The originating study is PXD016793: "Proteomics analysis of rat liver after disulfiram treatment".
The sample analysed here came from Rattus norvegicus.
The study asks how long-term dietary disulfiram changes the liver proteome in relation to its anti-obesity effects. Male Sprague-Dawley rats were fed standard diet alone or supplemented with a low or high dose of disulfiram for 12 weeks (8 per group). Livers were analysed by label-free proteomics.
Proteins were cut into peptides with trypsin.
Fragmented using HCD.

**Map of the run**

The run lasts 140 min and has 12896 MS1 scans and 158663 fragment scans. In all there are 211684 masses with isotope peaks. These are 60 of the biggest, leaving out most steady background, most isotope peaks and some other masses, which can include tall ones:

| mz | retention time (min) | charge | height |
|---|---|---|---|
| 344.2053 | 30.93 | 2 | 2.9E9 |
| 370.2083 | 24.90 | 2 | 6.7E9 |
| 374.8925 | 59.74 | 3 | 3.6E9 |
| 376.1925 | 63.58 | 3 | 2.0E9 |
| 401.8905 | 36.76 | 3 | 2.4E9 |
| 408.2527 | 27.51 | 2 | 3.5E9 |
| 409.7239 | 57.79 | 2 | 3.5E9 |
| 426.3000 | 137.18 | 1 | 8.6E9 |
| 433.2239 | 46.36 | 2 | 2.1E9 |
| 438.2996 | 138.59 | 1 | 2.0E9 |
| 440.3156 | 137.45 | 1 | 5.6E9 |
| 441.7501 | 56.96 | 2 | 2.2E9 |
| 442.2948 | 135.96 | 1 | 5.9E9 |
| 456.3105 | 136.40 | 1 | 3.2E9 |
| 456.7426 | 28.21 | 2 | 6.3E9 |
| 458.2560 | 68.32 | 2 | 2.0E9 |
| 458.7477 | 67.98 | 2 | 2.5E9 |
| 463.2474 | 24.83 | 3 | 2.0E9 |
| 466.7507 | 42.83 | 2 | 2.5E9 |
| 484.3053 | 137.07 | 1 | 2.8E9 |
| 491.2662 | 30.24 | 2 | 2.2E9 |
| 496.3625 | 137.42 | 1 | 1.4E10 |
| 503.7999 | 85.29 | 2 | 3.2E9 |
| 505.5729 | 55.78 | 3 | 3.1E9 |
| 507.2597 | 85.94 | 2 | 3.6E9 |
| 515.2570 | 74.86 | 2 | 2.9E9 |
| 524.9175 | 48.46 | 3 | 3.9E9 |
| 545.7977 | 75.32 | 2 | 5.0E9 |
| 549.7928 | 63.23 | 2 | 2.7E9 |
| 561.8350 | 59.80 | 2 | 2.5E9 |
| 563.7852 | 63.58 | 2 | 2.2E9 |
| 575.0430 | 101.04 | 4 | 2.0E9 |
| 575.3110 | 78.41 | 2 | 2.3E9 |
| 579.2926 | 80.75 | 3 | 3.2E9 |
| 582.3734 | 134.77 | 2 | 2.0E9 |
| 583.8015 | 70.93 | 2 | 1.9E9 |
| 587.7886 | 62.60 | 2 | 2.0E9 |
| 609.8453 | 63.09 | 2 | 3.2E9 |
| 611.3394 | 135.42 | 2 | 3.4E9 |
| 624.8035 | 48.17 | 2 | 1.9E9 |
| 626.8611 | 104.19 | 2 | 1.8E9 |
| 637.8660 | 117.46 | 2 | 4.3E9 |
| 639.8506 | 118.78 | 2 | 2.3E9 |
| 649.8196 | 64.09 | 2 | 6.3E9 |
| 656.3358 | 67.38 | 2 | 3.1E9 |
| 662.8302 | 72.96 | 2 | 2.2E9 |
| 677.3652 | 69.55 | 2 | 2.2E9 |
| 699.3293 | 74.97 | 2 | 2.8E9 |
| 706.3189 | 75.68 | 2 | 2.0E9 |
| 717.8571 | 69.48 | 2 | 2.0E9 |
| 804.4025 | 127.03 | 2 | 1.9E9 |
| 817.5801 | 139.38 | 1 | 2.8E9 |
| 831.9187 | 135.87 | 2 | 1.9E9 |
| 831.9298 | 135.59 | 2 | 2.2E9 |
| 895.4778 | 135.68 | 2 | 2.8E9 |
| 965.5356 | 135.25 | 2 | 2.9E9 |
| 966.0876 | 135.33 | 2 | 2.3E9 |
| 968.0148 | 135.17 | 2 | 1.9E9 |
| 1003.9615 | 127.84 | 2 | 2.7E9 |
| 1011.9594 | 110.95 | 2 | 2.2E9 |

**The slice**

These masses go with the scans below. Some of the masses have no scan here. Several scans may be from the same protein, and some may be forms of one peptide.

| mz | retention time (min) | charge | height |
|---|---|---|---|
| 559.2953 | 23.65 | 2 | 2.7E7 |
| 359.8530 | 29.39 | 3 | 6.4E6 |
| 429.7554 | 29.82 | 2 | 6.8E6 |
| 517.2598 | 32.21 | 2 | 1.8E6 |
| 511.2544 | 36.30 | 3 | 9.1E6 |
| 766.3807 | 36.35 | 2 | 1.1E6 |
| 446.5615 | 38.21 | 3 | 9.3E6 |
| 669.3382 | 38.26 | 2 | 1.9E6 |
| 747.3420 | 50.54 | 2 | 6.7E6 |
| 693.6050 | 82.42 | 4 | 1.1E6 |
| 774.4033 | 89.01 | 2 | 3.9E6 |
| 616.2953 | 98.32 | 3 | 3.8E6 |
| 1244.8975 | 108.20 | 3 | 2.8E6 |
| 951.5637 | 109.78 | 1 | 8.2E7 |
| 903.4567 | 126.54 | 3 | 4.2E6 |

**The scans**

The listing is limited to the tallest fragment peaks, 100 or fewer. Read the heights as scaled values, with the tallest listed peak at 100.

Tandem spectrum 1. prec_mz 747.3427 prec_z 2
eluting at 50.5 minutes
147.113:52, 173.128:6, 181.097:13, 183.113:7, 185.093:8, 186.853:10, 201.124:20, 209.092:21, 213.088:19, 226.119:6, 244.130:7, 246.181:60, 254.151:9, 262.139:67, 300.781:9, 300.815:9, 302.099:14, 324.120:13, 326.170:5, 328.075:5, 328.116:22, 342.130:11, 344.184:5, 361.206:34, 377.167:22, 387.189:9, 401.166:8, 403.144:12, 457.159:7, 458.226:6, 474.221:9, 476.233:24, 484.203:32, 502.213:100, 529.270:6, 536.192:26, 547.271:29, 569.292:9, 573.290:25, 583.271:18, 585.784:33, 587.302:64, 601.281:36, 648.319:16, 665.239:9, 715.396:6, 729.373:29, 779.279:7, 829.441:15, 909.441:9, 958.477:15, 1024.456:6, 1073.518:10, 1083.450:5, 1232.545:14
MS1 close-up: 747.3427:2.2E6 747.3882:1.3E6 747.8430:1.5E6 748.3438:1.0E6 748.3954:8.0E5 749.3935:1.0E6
ID: [Gln->pyro-Glu]-QPDPDENKPLDDK
How sure: 0.99
Ions assigned: 147.11: y1+, 262.14: y2+, 377.17: y3+, 587.30: y5+, 715.40: y6+, 829.44: y7+, 958.48: y8+, 1073.52: y9+, 585.78: y10++, 209.09: b2+, 324.12: b3+, 536.19: b5+, 665.24: b6+, 779.28: b7+, 1232.55: b11+, 244.13: y2-H2O+, 569.29: y5-H2O+, 181.10: a2+, 326.17: internal PLD, 328.12: internal DPD, 342.13: internal PDE, 457.16: internal DPDE

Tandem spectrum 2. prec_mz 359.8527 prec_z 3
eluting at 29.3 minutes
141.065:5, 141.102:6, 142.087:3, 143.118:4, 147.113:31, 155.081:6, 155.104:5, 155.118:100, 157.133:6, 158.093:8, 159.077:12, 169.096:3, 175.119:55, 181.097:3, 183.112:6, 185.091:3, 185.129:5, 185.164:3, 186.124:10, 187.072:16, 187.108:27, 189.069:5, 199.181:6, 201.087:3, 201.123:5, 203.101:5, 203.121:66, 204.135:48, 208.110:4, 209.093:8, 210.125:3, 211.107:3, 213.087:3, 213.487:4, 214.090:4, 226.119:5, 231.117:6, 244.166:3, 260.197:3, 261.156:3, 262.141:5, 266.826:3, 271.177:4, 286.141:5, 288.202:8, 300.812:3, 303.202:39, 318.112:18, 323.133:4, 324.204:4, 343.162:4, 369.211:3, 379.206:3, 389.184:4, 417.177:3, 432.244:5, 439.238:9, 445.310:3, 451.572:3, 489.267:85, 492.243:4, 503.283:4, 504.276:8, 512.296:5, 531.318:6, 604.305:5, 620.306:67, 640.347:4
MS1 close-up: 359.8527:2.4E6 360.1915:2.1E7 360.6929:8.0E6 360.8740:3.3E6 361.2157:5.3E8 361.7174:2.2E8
ID: QPDPQSHLR
How sure: 0.90
Ions assigned: 175.12: y1+, 288.20: y2+, 512.30: y4+, 640.35: y5+, 369.21: y6++, 226.12: b2+, 158.09: y1-NH3+, 271.18: y2-NH3+, 208.11: b2-H2O+, 209.09: b2-NH3+, 323.13: b3-H2O+
Apparently also in the isolation window: VMGEVGK, 2+, precursor 360.19. Ions: 147.11: y1+, 204.14: y2+, 231.12: b2+, 303.20: y3+, 432.24: y4+, 489.27: y5+, 620.31: y6+

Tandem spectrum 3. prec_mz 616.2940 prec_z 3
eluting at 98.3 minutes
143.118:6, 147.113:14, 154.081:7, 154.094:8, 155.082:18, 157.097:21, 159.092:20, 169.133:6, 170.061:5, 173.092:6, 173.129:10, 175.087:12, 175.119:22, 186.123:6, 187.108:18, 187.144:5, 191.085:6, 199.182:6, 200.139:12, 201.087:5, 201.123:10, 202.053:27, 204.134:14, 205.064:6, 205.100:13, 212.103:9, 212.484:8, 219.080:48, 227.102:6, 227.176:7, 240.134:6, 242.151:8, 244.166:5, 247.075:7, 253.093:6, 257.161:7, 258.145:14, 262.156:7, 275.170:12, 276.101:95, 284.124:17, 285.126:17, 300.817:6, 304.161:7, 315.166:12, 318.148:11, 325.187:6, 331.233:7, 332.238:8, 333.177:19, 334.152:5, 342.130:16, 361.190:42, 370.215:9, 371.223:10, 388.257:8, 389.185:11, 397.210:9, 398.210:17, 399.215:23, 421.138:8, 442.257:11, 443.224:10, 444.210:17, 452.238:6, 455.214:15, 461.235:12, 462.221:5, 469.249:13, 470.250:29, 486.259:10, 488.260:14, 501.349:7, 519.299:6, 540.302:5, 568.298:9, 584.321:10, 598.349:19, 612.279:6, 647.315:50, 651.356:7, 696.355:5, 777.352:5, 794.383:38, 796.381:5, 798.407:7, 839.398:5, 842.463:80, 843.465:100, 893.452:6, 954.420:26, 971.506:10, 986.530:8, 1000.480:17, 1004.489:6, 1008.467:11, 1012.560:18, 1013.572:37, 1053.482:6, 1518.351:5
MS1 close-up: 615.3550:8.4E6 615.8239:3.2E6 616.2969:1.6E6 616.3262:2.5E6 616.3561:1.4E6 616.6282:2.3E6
ID: LKEYSSMDVFWQEGK
How sure: 0.99
Ions assigned: 147.11: y1+, 204.13: y2+, 333.18: y3+, 461.24: y4+, 647.32: y5+, 794.38: y6+, 893.45: y7+, 839.40: b7+, 954.42: b8+, 1053.48: b9+, 186.12: y2-H2O+, 187.11: y2-NH3+, 315.17: y3-H2O+, 443.22: y4-H2O+, 444.21: y4-NH3+, 777.35: y6-NH3+, 389.19: y6-NH3++, 421.14: internal SSMD, 159.09: imm W
Apparently also in the isolation window: AM[Oxidation]GLPEDLIQK, 2+, precursor 615.82. Ions: 219.08: b2+, 275.17: y2+, 276.10: b3+, 388.26: y3+, 842.46: y7+, 1012.56: y9+

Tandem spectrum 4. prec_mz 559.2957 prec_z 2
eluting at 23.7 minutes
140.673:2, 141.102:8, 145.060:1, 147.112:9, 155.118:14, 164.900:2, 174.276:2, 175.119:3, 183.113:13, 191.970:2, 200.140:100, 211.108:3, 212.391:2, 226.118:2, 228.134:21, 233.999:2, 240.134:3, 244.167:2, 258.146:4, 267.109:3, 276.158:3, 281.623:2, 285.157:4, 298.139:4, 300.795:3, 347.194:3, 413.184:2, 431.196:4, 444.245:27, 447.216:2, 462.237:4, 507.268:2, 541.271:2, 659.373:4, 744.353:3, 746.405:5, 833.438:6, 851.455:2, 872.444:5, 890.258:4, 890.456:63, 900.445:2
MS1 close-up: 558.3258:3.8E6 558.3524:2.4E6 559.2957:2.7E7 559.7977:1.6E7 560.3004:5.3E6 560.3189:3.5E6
ID: NIGSSSKPAEK
How sure: 0.99
Ions assigned: 147.11: y1+, 276.16: y2+, 347.19: y3+, 444.25: y4+, 659.37: y6+, 746.41: y7+, 833.44: y8+, 890.46: y9+, 228.13: b2+, 285.16: b3+, 258.15: y2-H2O+, 872.44: y9-H2O+, 211.11: b2-NH3+, 200.14: a2+, 145.06: internal GS, 298.14: internal PAE

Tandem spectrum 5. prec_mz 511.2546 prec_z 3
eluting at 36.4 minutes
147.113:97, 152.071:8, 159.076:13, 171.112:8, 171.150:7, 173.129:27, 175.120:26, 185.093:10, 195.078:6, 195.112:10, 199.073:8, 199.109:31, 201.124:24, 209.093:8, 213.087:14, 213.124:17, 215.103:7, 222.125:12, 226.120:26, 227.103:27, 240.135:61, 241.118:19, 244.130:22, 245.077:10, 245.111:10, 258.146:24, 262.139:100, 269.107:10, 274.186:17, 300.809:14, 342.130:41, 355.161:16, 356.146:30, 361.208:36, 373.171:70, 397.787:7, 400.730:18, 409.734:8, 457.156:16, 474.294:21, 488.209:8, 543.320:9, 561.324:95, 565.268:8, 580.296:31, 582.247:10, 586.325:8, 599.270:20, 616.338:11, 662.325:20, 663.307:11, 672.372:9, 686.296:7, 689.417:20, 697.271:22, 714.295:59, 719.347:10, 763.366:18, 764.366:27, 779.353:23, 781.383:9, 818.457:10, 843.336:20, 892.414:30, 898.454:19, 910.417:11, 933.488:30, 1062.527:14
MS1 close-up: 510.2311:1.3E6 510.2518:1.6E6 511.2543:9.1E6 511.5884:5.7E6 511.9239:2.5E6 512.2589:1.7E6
ID: KEDPEDEKSLVDK
How sure: 0.99
Ions assigned: 147.11: y1+, 262.14: y2+, 361.21: y3+, 474.29: y4+, 561.32: y5+, 689.42: y6+, 818.46: y7+, 409.73: y7++, 933.49: y8+, 1062.53: y9+, 580.30: y10++, 258.15: b2+, 373.17: b3+, 599.27: b5+, 714.30: b6+, 843.34: b7+, 244.13: y2-H2O+, 245.11: y2-NH3+, 543.32: y5-H2O+, 400.73: y7-H2O++, 240.14: b2-H2O+, 241.12: b2-NH3+, 355.16: b3-H2O+, 356.15: b3-NH3+, 227.10: b4-NH3++, 582.25: b5-NH3+, 697.27: b6-NH3+, 686.30: a6+, 173.13: internal SL-CO, 185.09: internal DP-CO, 201.12: internal SL, 213.09: internal DP, 215.10: internal VD, 245.08: internal ED, 342.13: internal EDP, 457.16: internal DPED

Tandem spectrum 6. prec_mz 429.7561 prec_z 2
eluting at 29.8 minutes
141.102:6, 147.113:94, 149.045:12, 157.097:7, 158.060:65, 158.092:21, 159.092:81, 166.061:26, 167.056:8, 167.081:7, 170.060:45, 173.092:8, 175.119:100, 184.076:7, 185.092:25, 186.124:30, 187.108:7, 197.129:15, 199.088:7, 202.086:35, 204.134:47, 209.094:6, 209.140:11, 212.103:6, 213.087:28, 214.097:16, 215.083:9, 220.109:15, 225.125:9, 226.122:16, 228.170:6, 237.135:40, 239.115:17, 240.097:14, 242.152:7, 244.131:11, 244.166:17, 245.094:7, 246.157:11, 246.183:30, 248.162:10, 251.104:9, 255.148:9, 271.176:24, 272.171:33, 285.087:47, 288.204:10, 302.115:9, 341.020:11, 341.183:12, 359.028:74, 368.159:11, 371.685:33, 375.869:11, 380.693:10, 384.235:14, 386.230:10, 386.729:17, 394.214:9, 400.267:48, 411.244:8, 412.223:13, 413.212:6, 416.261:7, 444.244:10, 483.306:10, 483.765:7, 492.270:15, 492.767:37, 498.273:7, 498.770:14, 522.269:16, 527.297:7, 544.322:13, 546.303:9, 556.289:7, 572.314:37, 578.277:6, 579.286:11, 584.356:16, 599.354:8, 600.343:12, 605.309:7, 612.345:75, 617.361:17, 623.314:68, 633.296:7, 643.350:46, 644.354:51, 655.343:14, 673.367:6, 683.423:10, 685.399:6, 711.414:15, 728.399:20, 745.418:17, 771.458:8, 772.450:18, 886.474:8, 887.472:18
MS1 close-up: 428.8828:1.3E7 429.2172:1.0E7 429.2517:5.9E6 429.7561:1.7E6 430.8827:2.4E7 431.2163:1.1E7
ID: IQQQLTK
How sure: 0.90
Ions assigned: 147.11: y1+, 248.16: y2+, 617.36: y5+, 745.42: y6+, 242.15: b2+, 498.27: b4+, 599.35: y5-H2O+, 600.34: y5-NH3+, 728.40: y6-NH3+, 225.13: b2-NH3+

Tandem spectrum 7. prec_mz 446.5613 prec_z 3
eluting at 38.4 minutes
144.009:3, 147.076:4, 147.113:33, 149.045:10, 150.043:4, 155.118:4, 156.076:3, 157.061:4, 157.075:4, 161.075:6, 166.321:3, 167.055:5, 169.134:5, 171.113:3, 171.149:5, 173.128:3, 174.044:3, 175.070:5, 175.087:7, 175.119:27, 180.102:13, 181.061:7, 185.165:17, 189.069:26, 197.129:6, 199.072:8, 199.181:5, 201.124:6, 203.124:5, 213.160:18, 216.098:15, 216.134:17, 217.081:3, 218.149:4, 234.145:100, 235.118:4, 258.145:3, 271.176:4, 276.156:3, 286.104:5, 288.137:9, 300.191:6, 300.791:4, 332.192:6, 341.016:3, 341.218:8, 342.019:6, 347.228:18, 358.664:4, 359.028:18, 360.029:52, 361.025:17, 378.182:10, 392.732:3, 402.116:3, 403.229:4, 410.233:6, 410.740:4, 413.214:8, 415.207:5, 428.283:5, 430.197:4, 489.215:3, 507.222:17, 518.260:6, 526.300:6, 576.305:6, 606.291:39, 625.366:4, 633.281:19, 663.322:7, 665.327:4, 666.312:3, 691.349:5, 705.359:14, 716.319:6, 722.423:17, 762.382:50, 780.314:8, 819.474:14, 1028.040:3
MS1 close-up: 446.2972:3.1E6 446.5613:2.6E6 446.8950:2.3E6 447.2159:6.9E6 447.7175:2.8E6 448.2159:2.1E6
ID: SQSSEPPVIHEK
How sure: 0.90
Ions assigned: 147.11: y1+, 276.16: y2+, 413.21: y3+, 526.30: y4+, 625.37: y5+, 722.42: y6+, 819.47: y7+, 216.10: b2+, 258.15: y2-H2O+, 199.07: b2-NH3+, 286.10: b3-NH3+

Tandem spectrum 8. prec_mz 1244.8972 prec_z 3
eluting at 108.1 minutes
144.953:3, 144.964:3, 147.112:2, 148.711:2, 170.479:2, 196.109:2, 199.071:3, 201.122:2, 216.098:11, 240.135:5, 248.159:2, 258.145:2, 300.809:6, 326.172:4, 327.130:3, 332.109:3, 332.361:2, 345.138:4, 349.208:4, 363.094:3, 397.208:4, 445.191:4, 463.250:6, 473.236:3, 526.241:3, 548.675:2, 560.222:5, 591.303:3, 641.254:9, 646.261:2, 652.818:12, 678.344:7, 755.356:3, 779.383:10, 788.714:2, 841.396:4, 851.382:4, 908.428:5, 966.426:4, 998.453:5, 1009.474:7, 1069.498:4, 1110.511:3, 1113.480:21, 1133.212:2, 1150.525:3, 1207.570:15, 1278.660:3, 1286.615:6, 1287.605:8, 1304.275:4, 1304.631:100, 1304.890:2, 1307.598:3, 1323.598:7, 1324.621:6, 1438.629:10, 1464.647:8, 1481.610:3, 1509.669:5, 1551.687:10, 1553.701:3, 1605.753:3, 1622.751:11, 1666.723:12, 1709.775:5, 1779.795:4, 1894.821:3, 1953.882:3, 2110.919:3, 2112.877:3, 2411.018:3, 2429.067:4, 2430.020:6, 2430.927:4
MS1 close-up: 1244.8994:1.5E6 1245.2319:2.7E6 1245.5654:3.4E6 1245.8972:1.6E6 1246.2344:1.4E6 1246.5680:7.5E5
ID: NTEKPGQDQDPIDALSEDLDSC[Carbamidomethyl]PPTTETSQNTTK
How sure: 0.99
Ions assigned: 147.11: y1+, 248.16: y2+, 349.21: y3+, 463.25: y4+, 591.30: y5+, 678.34: y6+, 779.38: y7+, 908.43: y8+, 1009.47: y9+, 1110.51: y10+, 1207.57: y11+, 1304.63: y12+, 652.82: y12++, 1464.65: y13+, 1551.69: y14+, 1666.72: y15+, 1779.80: y16+, 1894.82: y17+, 2110.92: y19+, 1553.70: y28++, 216.10: b2+, 345.14: b3+, 473.24: b4+, 755.36: b7+, 998.45: b9+, 1113.48: b10+, 1323.60: b12+, 1438.63: b13+, 1509.67: b14+, 1622.75: b15+, 1709.78: b16+, 1953.88: b18+, 2429.07: b22+, 1286.62: y12-H2O+, 1287.61: y12-NH3+, 199.07: b2-NH3+, 327.13: b3-H2O+, 1605.75: b15-NH3+, 2411.02: b22-H2O+, 201.12: internal LS, 240.14: internal EK-H2O, 258.15: internal EK, 326.17: internal DPI, 332.11: internal SED, 363.09: internal DSC[Carbamidomethyl], 397.21: internal PIDA, 445.19: internal LSED, 641.25: internal PGQDQD

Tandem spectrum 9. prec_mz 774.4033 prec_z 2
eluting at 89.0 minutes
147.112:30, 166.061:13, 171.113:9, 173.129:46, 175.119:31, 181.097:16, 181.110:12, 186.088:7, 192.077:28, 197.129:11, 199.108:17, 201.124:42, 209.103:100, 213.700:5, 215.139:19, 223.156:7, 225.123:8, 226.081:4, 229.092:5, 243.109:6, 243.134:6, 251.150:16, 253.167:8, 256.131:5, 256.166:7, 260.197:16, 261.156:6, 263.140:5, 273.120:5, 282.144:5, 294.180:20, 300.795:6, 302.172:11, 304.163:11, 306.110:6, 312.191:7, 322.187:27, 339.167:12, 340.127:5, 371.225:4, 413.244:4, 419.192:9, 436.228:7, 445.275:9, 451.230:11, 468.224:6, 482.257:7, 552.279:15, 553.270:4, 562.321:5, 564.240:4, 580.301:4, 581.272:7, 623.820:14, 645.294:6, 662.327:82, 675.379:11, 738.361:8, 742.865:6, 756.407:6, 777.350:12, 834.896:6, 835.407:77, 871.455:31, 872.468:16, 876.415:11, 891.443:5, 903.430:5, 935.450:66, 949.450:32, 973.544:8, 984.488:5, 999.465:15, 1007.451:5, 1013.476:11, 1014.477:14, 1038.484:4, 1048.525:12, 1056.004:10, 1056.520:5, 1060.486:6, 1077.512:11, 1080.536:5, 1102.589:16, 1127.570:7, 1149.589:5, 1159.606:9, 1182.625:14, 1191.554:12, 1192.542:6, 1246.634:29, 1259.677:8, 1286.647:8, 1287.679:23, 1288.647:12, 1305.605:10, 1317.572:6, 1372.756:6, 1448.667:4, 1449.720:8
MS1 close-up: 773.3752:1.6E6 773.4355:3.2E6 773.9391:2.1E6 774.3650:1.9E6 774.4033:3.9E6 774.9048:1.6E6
ID: SLTPTLPM[Oxidation]ESTLNK
How sure: 0.99
Ions assigned: 147.11: y1+, 261.16: y2+, 562.32: y5+, 935.45: y8+, 468.22: y8++, 1048.53: y9+, 1149.59: y10+, 1246.63: y11+, 623.82: y11++, 201.12: b2+, 302.17: b3+, 871.46: y8-CH4SO+, 436.23: y8-CH4SO++, 482.26: b5-H2O+, 173.13: a2+, 294.18: internal LTP-H2O, 312.19: internal LTP

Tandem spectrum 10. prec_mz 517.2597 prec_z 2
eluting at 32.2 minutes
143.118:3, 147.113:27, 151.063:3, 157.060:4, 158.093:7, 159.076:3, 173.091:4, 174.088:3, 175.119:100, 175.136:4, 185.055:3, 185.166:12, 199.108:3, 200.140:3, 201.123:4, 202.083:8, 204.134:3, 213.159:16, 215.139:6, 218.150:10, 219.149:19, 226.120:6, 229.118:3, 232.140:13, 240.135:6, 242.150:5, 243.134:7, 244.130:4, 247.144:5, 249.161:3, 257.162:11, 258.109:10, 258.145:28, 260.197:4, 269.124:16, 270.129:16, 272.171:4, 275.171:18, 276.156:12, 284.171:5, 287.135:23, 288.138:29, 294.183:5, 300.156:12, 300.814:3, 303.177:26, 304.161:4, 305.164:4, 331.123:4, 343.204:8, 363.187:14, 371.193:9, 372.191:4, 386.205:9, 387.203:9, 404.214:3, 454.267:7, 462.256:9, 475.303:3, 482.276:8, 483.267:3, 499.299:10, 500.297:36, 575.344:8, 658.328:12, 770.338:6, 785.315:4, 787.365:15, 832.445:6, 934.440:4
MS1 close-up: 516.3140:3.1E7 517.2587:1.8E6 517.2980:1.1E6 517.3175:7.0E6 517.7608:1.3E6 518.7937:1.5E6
ID: SNEQIVSEK
How sure: 0.99
Ions assigned: 147.11: y1+, 276.16: y2+, 363.19: y3+, 462.26: y4+, 575.34: y5+, 832.45: y7+, 202.08: b2+, 331.12: b3+, 258.15: y2-H2O+, 343.20: y6-H2O++, 185.06: b2-NH3+, 174.09: a2+

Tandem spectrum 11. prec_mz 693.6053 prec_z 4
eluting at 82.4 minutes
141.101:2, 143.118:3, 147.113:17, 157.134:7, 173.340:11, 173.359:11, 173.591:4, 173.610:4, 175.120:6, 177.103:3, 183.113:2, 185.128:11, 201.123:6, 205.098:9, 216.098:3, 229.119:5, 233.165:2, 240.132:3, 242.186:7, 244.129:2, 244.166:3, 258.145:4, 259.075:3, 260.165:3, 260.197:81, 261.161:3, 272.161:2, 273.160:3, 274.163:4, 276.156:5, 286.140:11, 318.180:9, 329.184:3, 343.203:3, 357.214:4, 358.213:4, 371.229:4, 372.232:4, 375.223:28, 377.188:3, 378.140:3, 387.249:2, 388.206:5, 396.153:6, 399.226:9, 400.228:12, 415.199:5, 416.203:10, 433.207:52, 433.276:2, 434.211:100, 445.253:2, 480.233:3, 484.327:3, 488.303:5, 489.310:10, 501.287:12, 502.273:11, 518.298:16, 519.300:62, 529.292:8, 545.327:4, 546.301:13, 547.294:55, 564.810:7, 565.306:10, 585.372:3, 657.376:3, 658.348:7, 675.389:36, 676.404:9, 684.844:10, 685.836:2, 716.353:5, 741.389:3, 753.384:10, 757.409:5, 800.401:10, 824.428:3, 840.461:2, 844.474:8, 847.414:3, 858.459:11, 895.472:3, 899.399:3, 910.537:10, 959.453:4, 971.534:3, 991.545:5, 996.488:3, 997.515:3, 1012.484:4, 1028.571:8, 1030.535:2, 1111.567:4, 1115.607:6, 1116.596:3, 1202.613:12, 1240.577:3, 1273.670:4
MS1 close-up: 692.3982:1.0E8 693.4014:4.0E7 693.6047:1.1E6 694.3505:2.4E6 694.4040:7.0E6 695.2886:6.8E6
ID: LSAAVSETVSQVPAPSNHTAAPPPGTER
How sure: 0.90
Ions assigned: 175.12: y1+, 753.38: y7+, 824.43: y8+, 895.47: y9+, 716.35: y14++, 800.40: y16++, 201.12: b2+, 272.16: b3+, 343.20: b4+, 529.29: b6+, 658.35: b7+, 858.46: b9+, 183.11: b2-H2O+, 741.39: b8-H2O+, 840.46: b9-H2O+, 244.17: a3+

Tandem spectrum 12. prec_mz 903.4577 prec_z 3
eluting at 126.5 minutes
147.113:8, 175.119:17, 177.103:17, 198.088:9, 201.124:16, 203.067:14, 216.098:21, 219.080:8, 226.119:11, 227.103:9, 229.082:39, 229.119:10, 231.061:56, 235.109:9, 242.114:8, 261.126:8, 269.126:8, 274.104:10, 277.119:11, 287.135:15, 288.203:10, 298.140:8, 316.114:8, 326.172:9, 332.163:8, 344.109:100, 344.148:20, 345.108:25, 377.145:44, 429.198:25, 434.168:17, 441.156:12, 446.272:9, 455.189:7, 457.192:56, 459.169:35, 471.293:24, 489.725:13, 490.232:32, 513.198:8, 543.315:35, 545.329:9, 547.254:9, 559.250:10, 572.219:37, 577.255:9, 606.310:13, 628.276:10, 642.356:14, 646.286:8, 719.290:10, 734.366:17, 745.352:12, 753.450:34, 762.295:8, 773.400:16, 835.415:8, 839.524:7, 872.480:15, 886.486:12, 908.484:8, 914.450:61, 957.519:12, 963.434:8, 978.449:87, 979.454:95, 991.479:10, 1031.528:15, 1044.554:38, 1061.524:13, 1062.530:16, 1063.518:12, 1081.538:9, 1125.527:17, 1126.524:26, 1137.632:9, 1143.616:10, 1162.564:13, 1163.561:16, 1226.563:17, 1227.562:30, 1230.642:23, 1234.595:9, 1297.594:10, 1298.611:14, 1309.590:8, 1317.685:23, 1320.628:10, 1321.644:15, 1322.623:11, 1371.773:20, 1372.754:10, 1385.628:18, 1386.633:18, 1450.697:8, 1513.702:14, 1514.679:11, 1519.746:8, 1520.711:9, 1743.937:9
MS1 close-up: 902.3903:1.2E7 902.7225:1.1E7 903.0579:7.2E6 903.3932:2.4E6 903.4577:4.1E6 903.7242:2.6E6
ID: NTAM[Oxidation]LVC[Carbamidomethyl]SAPQFPHGVIDPIPEVAK picked at isotope +1
How sure: 0.90
Ions assigned: 147.11: y1+, 543.32: y5+, 753.45: y7+, 1371.77: y13+, 1743.94: y16+, 872.48: y16++, 1031.53: y19++, 216.10: b2+, 287.14: b3+, 434.17: b4+, 547.25: b5+, 201.12: y2-NH3+, 198.09: b2-H2O+, 269.13: b3-H2O+

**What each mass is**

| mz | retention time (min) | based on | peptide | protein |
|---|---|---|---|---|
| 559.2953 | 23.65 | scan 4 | NIGSSSKPAEK | Cast |
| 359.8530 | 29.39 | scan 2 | QPDPQSHLR | Cast |
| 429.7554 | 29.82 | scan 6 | IQQQLTK | Sgpl1 |
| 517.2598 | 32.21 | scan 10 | SNEQIVSEK | Cast |
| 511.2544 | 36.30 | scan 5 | KEDPEDEKSLVDK | Cast |
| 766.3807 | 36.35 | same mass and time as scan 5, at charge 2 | KEDPEDEKSLVDK | Cast |
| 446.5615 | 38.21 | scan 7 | SQSSEPPVIHEK | Cast |
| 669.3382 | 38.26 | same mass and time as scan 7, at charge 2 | SQSSEPPVIHEK | Cast |
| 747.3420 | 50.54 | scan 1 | [Gln->pyro-Glu]-QPDPDENKPLDDK | Cast |
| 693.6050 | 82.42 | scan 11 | LSAAVSETVSQVPAPSNHTAAPPPGTER | Cast |
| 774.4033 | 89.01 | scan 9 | SLTPTLPM[Oxidation]ESTLNK | Cast |
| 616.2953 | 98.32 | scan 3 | LKEYSSMDVFWQEGK | Sgpl1 |
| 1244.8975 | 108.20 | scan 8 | NTEKPGQDQDPIDALSEDLDSC[Carbamidomethyl]PPTTETSQNTTK | a variant or close relative of Cast |
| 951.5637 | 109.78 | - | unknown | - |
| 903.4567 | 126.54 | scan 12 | NTAM[Oxidation]LVC[Carbamidomethyl]SAPQFPHGVIDPIPEVAK picked at isotope +1 | Sgpl1 |

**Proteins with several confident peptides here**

- Scans 1, 2, 4, 5, 7, 8, 9, 10 and 11: 9 peptides of Calpastatin (Cast, P27321) or of its close relatives.
- Scans 3, 6 and 12: 3 peptides of Sphingosine-1-phosphate lyase 1 (Sgpl1, Q8CHN6). These scans cover residues 88-94, 130-144 and 279-303 of its 568 residues.